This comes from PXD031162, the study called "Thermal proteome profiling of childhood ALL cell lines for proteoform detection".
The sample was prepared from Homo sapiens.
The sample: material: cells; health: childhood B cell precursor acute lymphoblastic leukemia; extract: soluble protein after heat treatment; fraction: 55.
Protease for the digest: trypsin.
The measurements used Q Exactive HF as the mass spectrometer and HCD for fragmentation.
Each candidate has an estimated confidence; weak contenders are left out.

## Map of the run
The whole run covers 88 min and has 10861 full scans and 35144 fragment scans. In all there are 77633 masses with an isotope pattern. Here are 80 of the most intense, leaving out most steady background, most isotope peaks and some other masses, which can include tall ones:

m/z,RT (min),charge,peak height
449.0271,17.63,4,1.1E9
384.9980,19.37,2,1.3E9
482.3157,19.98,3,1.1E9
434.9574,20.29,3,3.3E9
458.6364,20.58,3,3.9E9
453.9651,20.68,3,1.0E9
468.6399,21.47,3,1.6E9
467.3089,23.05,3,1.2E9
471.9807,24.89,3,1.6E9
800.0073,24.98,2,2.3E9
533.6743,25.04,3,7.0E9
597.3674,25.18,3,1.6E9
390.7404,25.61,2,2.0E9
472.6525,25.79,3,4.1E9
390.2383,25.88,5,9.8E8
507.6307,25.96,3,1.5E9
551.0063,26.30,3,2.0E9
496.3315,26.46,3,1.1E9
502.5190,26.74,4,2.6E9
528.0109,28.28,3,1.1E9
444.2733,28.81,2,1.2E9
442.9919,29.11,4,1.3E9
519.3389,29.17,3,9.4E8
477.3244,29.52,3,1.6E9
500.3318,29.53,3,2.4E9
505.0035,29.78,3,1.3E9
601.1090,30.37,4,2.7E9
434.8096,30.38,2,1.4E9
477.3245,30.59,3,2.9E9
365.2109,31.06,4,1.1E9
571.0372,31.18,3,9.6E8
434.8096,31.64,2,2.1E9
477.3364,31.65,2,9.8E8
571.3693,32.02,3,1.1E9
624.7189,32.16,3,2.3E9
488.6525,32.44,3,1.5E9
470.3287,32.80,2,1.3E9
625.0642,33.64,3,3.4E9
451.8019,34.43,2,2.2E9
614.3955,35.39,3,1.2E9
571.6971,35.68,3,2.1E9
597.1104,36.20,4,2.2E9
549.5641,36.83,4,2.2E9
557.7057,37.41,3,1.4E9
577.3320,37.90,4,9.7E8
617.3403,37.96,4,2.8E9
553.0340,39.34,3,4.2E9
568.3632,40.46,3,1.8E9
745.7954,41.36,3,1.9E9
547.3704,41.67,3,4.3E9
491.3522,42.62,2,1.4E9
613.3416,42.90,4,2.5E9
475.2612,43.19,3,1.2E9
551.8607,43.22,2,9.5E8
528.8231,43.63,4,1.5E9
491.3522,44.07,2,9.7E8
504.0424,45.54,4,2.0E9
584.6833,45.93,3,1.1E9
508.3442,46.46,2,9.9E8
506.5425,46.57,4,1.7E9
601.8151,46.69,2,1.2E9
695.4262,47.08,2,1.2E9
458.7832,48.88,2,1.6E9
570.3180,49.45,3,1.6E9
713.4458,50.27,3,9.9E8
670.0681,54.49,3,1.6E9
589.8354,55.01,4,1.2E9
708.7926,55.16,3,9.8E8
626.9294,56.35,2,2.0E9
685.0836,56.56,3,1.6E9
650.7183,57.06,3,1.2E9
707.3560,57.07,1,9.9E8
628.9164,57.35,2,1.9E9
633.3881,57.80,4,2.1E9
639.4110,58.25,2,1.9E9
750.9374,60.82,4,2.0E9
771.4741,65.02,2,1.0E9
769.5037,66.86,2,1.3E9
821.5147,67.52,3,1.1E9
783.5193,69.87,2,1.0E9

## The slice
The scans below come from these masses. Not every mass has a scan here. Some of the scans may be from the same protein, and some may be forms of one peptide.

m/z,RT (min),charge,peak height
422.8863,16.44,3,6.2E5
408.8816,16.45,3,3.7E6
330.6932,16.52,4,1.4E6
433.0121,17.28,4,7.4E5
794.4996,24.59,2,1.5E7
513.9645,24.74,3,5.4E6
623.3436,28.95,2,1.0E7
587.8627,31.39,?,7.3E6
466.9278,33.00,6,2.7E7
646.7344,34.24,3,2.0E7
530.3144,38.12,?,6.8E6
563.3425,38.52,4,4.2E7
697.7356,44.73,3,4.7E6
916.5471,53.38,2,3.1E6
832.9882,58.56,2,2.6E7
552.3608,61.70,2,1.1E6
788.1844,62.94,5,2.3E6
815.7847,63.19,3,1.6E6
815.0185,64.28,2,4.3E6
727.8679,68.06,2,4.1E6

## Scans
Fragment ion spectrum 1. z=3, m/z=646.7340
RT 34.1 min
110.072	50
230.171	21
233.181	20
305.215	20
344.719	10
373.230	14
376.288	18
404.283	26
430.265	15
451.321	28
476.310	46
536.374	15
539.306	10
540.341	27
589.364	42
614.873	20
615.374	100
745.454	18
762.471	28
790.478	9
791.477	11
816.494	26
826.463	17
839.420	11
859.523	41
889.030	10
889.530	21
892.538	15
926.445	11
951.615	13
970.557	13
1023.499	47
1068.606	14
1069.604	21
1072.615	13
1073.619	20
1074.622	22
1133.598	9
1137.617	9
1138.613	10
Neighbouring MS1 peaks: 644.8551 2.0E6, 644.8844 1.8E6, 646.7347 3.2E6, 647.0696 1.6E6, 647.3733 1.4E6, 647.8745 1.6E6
Match: (+304.21)-K(+304.21)VDQPPE(+14.02)AK(+304.21) [unlikely]
Ion assignments:
| m/z | ion |
|---|---|
| 305.215 | whole tag |
| 430.265 | y5++ |
| 451.321 | y1 |
| 476.310 | b3++ |
| 540.341 | b4++ |
| 762.471 | y4 |
| 859.523 | y5 |
| 951.615 | b3 |
| 970.557 | y6-NH3 |

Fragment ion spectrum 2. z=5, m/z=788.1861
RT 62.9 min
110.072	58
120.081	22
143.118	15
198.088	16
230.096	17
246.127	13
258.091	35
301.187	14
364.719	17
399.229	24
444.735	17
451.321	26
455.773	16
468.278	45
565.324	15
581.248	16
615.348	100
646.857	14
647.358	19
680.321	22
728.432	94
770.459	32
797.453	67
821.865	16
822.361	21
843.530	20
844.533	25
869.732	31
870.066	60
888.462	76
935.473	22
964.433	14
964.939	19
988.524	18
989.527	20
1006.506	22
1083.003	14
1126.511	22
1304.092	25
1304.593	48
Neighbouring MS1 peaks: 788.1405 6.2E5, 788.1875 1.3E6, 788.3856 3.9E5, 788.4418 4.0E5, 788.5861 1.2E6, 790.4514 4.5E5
Match: (+304.21)-YFLC(+57.02)LASGIPC(+57.02)VSHVWVHDSC(+57.02)HANQLQNYR via the M+1 peak [probable]
Ion assignments:
| m/z | ion |
|---|---|
| 110.072 | imm H |
| 120.081 | imm F |
| 230.096 | PC(+57.02)-CO internal |
| 258.091 | PC(+57.02) internal |
| 468.278 | b1 |
| 581.248 | PC(+57.02)VSH internal |
| 615.348 | b2 |
| 680.321 | PC(+57.02)VSHV internal |
| 728.432 | b3 |
| 821.865 | y13++ |
| 822.361 | y13++ 13C |
| 869.732 | y21+++ |
| 870.066 | y21+++ 13C |
| 888.462 | b4 |
| 935.473 | y7 |
| 964.433 | y15++ |
| 964.939 | y15++ 13C |
| 1006.506 | y8 |
| 1304.092 | y21++ |
| 1304.593 | y21++ 13C |

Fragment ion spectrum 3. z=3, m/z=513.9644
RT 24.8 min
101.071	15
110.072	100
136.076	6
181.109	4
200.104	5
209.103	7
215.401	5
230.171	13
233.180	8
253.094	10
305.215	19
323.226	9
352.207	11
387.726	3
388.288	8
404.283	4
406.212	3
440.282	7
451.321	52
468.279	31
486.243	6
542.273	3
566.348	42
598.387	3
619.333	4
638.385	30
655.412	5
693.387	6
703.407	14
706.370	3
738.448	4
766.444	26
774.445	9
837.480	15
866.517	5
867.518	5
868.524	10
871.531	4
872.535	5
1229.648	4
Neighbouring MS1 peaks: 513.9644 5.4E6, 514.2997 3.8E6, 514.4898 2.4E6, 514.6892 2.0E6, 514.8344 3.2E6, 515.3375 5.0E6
Match: (+304.21)-YVAQAHDK(+304.21) [confident]
Ion assignments:
| m/z | ion |
|---|---|
| 101.071 | imm Q |
| 110.072 | imm H |
| 136.076 | imm Y |
| 181.109 | AH-CO internal |
| 200.104 | AQ internal |
| 209.103 | AH internal |
| 253.094 | HD internal |
| 305.215 | whole tag |
| 352.207 | y3++ |
| 387.726 | y4++ |
| 440.282 | a1 |
| 451.321 | y1 |
| 468.279 | b1 |
| 566.348 | y2 |
| 638.385 | b3 |
| 703.407 | y3 |
| 738.448 | a4 |
| 766.444 | b4 |
| 774.445 | y4 |
| 837.480 | b5 |

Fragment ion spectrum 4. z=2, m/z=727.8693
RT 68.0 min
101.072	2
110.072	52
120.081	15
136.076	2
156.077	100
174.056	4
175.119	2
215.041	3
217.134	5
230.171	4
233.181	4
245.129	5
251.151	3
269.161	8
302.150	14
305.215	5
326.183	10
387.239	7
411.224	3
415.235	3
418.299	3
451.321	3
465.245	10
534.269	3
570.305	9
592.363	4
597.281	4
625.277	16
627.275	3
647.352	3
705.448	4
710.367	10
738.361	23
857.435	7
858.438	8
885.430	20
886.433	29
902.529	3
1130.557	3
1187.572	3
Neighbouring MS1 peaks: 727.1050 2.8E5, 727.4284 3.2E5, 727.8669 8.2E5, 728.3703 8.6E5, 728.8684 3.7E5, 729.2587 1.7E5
Match: (+304.21)-C(+57.02)C(+57.02)LFPFGLH [confident]
Ion assignments:
| m/z | ion |
|---|---|
| 110.072 | imm H |
| 120.081 | imm F |
| 156.077 | y1 |
| 217.134 | FP-CO internal |
| 245.129 | FP internal |
| 251.151 | y2-H2O |
| 269.161 | y2 |
| 302.150 | PFG internal |
| 305.215 | whole tag |
| 326.183 | y3 |
| 415.235 | PFGL internal |
| 465.245 | b1 |
| 570.305 | y5 |
| 597.281 | a2 |
| 625.277 | b2 |
| 710.367 | a3 |
| 738.361 | b3 |
| 857.435 | a4 |
| 885.430 | b4 |

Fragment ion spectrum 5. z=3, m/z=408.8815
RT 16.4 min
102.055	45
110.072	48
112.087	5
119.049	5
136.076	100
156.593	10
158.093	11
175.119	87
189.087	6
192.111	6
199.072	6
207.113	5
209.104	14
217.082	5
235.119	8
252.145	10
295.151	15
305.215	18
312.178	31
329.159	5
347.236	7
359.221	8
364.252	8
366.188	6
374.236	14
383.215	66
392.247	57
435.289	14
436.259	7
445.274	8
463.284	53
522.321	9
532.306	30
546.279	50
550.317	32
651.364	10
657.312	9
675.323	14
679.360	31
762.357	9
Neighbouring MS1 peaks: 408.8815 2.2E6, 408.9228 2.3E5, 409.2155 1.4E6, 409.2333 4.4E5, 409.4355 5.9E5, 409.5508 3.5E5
Match: (+304.21)-SASEYAHR [confident]
Ion assignments:
| m/z | ion |
|---|---|
| 102.055 | imm E |
| 110.072 | imm H |
| 112.087 | imm R-NH3 |
| 136.076 | imm Y |
| 156.593 | y2++ |
| 158.093 | y1-NH3 |
| 175.119 | y1 |
| 189.087 | SE-CO internal |
| 192.111 | y3++ |
| 199.072 | SE-H2O internal |
| 209.104 | AH internal |
| 217.082 | SE internal |
| 295.151 | y2-NH3 |
| 305.215 | whole tag |
| 312.178 | y2 |
| 329.159 | y5-H2O++ |
| 364.252 | a1 |
| 366.188 | y3-NH3 |
| 383.215 | y3 |
| 392.247 | b1 |
| 435.289 | a2 |
| 445.274 | b2-H2O |
| 463.284 | b2 |
| 522.321 | a3 |
| 532.306 | b3-H2O |
| 546.279 | y4 |
| 550.317 | b3 |
| 651.364 | a4 |
| 657.312 | y5-H2O |
| 675.323 | y5 |
| 679.360 | b4 |
| 762.357 | y6 |

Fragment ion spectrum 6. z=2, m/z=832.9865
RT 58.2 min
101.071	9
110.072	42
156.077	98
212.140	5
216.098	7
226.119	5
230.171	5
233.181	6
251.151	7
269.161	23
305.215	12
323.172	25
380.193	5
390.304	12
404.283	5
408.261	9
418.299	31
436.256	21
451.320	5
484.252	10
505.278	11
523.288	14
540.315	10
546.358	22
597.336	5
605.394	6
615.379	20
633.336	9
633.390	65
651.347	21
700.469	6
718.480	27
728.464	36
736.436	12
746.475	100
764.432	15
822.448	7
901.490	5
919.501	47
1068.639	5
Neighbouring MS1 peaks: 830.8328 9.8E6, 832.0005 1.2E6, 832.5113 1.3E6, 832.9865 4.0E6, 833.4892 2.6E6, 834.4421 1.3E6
Match: (+304.21)-IQSIPPQLSQLH [confident]
Ion assignments:
| m/z | ion |
|---|---|
| 101.071 | imm Q |
| 110.072 | imm H |
| 156.077 | y1 |
| 216.098 | QS internal |
| 226.119 | PQ internal |
| 251.151 | y2-H2O |
| 269.161 | y2 |
| 305.215 | whole tag |
| 323.172 | PPQ internal |
| 380.193 | y3-NH3 |
| 390.304 | a1 |
| 418.299 | b1 |
| 436.256 | IPPQ internal |
| 484.252 | y4 |
| 523.288 | PPQLS internal |
| 546.358 | b2 |
| 597.336 | y5 |
| 605.394 | a3 |
| 615.379 | b3-H2O |
| 633.390 | b3 |
| 651.347 | PPQLSQ internal |
| 718.480 | a4 |
| 728.464 | b4-H2O |
| 746.475 | b4 |
| 822.448 | y7 |
| 901.490 | y8-H2O |
| 919.501 | y8 |
| 1068.639 | b7 |

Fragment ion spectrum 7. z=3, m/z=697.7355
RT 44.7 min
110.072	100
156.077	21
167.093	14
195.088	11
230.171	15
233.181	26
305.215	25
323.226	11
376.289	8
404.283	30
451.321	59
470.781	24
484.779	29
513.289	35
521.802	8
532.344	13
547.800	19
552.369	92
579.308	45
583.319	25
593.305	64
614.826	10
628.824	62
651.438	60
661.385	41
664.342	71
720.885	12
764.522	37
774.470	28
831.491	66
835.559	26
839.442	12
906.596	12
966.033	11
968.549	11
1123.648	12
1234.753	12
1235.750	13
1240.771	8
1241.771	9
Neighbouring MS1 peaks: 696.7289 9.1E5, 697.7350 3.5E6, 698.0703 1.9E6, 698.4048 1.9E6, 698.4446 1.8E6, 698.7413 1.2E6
Match: (+304.21)-VQELGHGC(+57.02)AALVTK(+304.21) [confident]
Ion assignments:
| m/z | ion |
|---|---|
| 110.072 | imm H |
| 167.093 | GH-CO internal |
| 195.088 | GH internal |
| 305.215 | whole tag |
| 376.289 | a1 |
| 404.283 | b1 |
| 451.321 | y1 |
| 484.779 | b6++ |
| 513.289 | b7++ |
| 532.344 | b2 |
| 552.369 | y2 |
| 593.305 | b8++ |
| 628.824 | b9++ |
| 651.438 | y3 |
| 661.385 | b3 |
| 664.342 | b10++ |
| 720.885 | b11++ |
| 764.522 | y4 |
| 774.470 | b4 |
| 831.491 | b5 |
| 835.559 | y5 |
| 906.596 | y6 |
| 968.549 | b6 |
| 1123.648 | y8 |

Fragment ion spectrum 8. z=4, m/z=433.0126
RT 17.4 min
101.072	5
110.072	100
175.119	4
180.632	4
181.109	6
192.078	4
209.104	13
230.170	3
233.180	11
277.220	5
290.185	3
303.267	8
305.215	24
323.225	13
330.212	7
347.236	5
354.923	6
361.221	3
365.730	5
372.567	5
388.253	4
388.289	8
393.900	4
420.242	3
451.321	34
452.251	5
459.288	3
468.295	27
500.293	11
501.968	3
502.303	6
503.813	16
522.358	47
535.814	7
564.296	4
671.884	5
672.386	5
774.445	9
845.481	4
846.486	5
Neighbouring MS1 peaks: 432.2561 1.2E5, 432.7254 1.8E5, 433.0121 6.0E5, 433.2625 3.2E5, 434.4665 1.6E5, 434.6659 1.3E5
Match: unidentified

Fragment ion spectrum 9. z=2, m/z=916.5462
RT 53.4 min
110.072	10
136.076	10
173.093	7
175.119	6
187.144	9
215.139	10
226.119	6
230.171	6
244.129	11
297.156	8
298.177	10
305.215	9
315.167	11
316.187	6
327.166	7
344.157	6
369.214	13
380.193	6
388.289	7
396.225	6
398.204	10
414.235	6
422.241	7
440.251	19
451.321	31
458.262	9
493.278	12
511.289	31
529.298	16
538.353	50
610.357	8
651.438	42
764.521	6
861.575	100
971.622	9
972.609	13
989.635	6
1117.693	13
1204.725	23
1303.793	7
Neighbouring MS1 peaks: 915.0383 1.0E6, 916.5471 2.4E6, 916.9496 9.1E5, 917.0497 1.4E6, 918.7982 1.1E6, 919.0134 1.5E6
Match: TLTAAAVSGAQPILSK(+304.21) [confident]
Ion assignments:
| m/z | ion |
|---|---|
| 173.093 | TA internal |
| 187.144 | a2 |
| 215.139 | b2 |
| 226.119 | QP internal |
| 244.129 | TAA internal |
| 297.156 | AQP internal |
| 298.177 | b3-H2O |
| 305.215 | whole tag |
| 315.167 | TAAA internal |
| 316.187 | b3 |
| 344.157 | SGAQ internal |
| 369.214 | b4-H2O |
| 440.251 | b5-H2O |
| 451.321 | y1 |
| 458.262 | b5 |
| 511.289 | b6-H2O |
| 529.298 | b6 |
| 538.353 | y2 |
| 610.357 | b7-H2O |
| 651.438 | y3 |
| 764.521 | y4 |
| 861.575 | y5 |
| 971.622 | y6-H2O |
| 972.609 | y6-NH3 |
| 989.635 | y6 |
| 1117.693 | y8 |
| 1204.725 | y9 |
| 1303.793 | y10 |

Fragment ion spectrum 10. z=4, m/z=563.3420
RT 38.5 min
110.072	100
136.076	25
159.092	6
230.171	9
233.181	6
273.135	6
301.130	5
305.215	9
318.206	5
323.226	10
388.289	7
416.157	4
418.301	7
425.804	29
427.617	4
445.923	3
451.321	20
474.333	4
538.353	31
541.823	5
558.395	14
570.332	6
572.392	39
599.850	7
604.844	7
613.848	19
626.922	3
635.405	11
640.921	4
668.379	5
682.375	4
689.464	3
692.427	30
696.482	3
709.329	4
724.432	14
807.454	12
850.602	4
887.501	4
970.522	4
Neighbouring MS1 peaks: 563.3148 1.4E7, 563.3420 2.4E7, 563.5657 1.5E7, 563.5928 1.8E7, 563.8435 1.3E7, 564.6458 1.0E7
Match: (+304.21)-LK(+304.21)PPVHYN(+0.98)GPSK(+304.21) [confident]
Ion assignments:
| m/z | ion |
|---|---|
| 110.072 | imm H |
| 136.076 | imm Y |
| 273.135 | HY-CO internal |
| 301.130 | HY internal |
| 305.215 | whole tag |
| 318.206 | y3++ |
| 416.157 | HYN(+0.98) internal |
| 418.301 | b1 |
| 425.804 | b2++ |
| 427.617 | b6+++ |
| 451.321 | y1 |
| 474.333 | b3++ |
| 538.353 | y2 |
| 572.392 | b5++ |
| 635.405 | y3 |
| 640.921 | b6++ |
| 692.427 | y4 |
| 709.329 | PPVHYN(+0.98) internal |
| 807.454 | y5 |
| 850.602 | b2 |
| 970.522 | y6 |

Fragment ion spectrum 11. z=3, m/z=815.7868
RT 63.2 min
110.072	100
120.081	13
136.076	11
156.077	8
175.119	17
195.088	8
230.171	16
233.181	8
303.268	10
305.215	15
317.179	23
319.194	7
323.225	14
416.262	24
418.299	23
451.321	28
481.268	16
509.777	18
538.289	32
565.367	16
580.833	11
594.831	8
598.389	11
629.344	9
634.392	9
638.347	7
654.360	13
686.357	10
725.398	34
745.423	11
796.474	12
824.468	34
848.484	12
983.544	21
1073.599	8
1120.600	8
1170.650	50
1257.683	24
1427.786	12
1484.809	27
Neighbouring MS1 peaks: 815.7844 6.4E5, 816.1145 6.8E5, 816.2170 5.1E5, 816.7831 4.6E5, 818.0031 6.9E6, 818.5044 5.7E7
Match: (+304.21)-IFC(+57.02)VHGGLSPSIQTLDQIR [probable]
Ion assignments:
| m/z | ion |
|---|---|
| 110.072 | imm H |
| 120.081 | imm F |
| 175.119 | y1 |
| 195.088 | HG internal |
| 305.215 | whole tag |
| 416.262 | y3 |
| 418.299 | b1 |
| 481.268 | b5++ |
| 509.777 | b6++ |
| 538.289 | b7++ |
| 565.367 | b2 |
| 594.831 | b8++ |
| 629.344 | y11++ |
| 638.347 | b9++ |
| 725.398 | b3 |
| 745.423 | y6 |
| 796.474 | a4 |
| 824.468 | b4 |
| 1073.599 | y9 |
| 1170.650 | y10 |
| 1257.683 | y11 |
| 1427.786 | y13 |
| 1484.809 | y14 |

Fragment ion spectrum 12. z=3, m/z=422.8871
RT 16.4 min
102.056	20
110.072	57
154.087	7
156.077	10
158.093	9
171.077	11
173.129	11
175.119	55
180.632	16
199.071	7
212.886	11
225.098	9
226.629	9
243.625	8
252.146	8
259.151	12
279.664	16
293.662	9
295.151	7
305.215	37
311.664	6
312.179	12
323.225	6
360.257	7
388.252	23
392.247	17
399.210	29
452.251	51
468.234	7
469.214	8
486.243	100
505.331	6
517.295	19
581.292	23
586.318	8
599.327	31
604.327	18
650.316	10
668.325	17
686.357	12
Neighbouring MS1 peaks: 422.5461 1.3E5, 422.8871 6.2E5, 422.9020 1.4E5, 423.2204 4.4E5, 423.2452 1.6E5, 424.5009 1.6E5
Match: (+304.21)-M(+15.99)ESLSSHR [confident]
Ion assignments:
| m/z | ion |
|---|---|
| 102.056 | imm E |
| 110.072 | imm H |
| 158.093 | y1-NH3 |
| 175.119 | y1 |
| 225.098 | SH internal |
| 243.625 | y4++ |
| 295.151 | y2-NH3 |
| 305.215 | whole tag |
| 312.179 | y2 |
| 399.210 | y3 |
| 452.251 | b1 |
| 468.234 | y4-H2O |
| 469.214 | y4-NH3 |
| 486.243 | y4 |
| 517.295 | b2-CH4SO |
| 581.292 | b2 |
| 599.327 | y5 |
| 604.327 | b3-CH4SO |
| 650.316 | b3-H2O |
| 668.325 | b3 |
| 686.357 | y6 |

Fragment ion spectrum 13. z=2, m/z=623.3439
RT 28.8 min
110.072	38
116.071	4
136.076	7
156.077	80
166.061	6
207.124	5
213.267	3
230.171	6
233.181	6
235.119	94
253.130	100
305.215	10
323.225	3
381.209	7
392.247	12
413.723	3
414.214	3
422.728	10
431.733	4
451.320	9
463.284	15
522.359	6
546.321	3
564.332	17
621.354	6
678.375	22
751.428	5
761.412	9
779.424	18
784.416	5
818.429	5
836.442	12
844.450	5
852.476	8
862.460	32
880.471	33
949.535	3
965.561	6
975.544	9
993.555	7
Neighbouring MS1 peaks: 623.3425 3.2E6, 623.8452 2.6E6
Match: (+304.21)-SATNTTLPH [confident]
Ion assignments:
| m/z | ion |
|---|---|
| 110.072 | imm H |
| 156.077 | y1 |
| 235.119 | y2-H2O |
| 253.130 | y2 |
| 305.215 | whole tag |
| 392.247 | b1 |
| 463.284 | b2 |
| 546.321 | b3-H2O |
| 564.332 | b3 |
| 678.375 | b4 |
| 751.428 | a5 |
| 761.412 | b5-H2O |
| 779.424 | b5 |
| 852.476 | a6 |
| 862.460 | b6-H2O |
| 880.471 | b6 |
| 965.561 | a7 |
| 975.544 | b7-H2O |
| 993.555 | b7 |

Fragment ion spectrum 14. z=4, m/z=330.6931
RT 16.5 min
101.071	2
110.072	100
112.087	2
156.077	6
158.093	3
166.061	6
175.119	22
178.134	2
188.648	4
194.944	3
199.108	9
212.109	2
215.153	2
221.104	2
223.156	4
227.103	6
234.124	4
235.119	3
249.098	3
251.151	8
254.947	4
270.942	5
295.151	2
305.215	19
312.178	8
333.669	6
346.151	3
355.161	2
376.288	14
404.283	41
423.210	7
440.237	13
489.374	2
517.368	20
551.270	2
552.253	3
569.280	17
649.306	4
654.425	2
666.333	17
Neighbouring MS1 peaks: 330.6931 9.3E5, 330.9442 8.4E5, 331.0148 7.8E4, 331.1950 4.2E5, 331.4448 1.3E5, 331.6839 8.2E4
Match: (+304.21)-VLHPEQHR [confident]
Ion assignments:
| m/z | ion |
|---|---|
| 101.071 | imm Q |
| 110.072 | imm H |
| 112.087 | imm R-NH3 |
| 158.093 | y1-NH3 |
| 175.119 | y1 |
| 199.108 | PE-CO internal |
| 212.109 | y3-NH3++ |
| 223.156 | LH-CO internal |
| 227.103 | PE internal |
| 235.119 | HP internal |
| 251.151 | LH internal |
| 295.151 | y2-NH3 |
| 305.215 | whole tag |
| 312.178 | y2 |
| 333.669 | y5++ |
| 355.161 | PEQ internal |
| 376.288 | a1 |
| 404.283 | b1 |
| 423.210 | y3-NH3 |
| 440.237 | y3 |
| 489.374 | a2 |
| 517.368 | b2 |
| 551.270 | y4-H2O |
| 552.253 | y4-NH3 |
| 569.280 | y4 |
| 649.306 | y5-NH3 |
| 654.425 | b3 |
| 666.333 | y5 |

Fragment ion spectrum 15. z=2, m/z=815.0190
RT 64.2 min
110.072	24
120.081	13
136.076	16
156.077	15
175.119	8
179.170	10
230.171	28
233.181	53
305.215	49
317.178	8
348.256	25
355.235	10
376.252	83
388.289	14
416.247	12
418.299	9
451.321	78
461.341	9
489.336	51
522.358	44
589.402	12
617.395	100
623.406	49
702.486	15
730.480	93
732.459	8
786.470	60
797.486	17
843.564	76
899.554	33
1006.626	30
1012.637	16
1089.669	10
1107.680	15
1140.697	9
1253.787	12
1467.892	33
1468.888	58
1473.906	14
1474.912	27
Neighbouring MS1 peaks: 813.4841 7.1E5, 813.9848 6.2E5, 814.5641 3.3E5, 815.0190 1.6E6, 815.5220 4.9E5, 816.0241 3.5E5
Match: (+304.21)-ALQLLYTAK(+304.21) [confident]
Ion assignments:
| m/z | ion |
|---|---|
| 136.076 | imm Y |
| 305.215 | whole tag |
| 348.256 | a1 |
| 355.235 | LQL internal |
| 376.252 | b1 |
| 451.321 | y1 |
| 461.341 | a2 |
| 489.336 | b2 |
| 522.358 | y2 |
| 589.402 | a3 |
| 617.395 | b3 |
| 623.406 | y3 |
| 702.486 | a4 |
| 730.480 | b4 |
| 786.470 | y4 |
| 843.564 | b5 |
| 899.554 | y5 |
| 1006.626 | b6 |
| 1012.637 | y6 |
| 1089.669 | b7-H2O |
| 1107.680 | b7 |
| 1140.697 | y7 |
| 1253.787 | y8 |

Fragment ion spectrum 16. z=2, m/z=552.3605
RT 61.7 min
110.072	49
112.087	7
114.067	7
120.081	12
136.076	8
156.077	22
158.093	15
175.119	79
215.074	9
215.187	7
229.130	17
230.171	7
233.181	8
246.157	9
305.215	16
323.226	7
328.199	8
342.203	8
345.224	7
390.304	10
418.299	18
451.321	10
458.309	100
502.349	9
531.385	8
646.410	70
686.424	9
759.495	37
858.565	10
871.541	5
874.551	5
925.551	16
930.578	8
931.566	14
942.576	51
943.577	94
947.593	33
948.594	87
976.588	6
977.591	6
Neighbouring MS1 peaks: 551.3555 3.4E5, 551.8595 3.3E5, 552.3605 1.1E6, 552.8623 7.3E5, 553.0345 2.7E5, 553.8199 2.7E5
Match: (+304.21)-LLDIVAR [confident]
Ion assignments:
| m/z | ion |
|---|---|
| 112.087 | imm R-NH3 |
| 158.093 | y1-NH3 |
| 175.119 | y1 |
| 229.130 | y2-NH3 |
| 246.157 | y2 |
| 305.215 | whole tag |
| 328.199 | y3-NH3 |
| 342.203 | LDI internal |
| 345.224 | y3 |
| 390.304 | a1 |
| 418.299 | b1 |
| 458.309 | y4 |
| 531.385 | b2 |
| 646.410 | b3 |
| 686.424 | y6 |
| 759.495 | b4 |
| 858.565 | b5 |

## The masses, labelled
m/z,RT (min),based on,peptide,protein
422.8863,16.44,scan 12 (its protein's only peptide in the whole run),(+304.21)-M(+15.99)ESLSSHR,TP53BP1 (rests on one peptide)
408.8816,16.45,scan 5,(+304.21)-SASEYAHR,PLIN3
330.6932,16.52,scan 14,(+304.21)-VLHPEQHR,DNMT1
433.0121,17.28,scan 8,no label,-
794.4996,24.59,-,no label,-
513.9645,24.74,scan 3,(+304.21)-YVAQAHDK(+304.21),TRAP1
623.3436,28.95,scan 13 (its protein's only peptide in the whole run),(+304.21)-SATNTTLPH,GATAD2B (rests on one peptide)
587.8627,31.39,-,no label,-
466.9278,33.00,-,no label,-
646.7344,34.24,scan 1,(+304.21)-K(+304.21)VDQPPE(+14.02)AK(+304.21) (only a guess),"HSPH1, if the peptide is right"
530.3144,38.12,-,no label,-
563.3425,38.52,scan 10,(+304.21)-LK(+304.21)PPVHYN(+0.98)GPSK(+304.21),ADAR
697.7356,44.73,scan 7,(+304.21)-VQELGHGC(+57.02)AALVTK(+304.21),TLN1
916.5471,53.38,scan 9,TLTAAAVSGAQPILSK(+304.21),PLIN3
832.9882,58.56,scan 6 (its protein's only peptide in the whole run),(+304.21)-IQSIPPQLSQLH,LRRC58 (rests on one peptide)
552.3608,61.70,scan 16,(+304.21)-LLDIVAR,TRAP1
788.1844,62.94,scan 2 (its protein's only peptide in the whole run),(+304.21)-YFLC(+57.02)LASGIPC(+57.02)VSHVWVHDSC(+57.02)HANQLQNYR via the M+1 peak,TP53BP1 (rests on one peptide)
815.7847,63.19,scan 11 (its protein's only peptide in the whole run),(+304.21)-IFC(+57.02)VHGGLSPSIQTLDQIR,PPP4C (rests on one peptide)
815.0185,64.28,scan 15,(+304.21)-ALQLLYTAK(+304.21),TLN1
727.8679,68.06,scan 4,(+304.21)-C(+57.02)C(+57.02)LFPFGLH,LARS1

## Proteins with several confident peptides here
- Scans 2 and 12: 2 peptides of TP53-binding protein 1 (TP53BP1, Q12888). These scans cover residues 528-535 and 1815-1844 of its 1972 residues.
- Scans 3 and 16: 2 peptides of Heat shock protein 75 kDa, mitochondrial (TRAP1, Q12931). These scans cover residues 97-103 and 317-324 of its 704 residues.
- Scans 5 and 9: 2 peptides of Perilipin-3 (PLIN3, O60664). These scans cover residues 69-84 and 91-98 of its 434 residues.
- Scans 7 and 15: 2 peptides of Talin-1 (TLN1, Q9Y490). These scans cover residues 1772-1780 and 1920-1933 of its 2541 residues.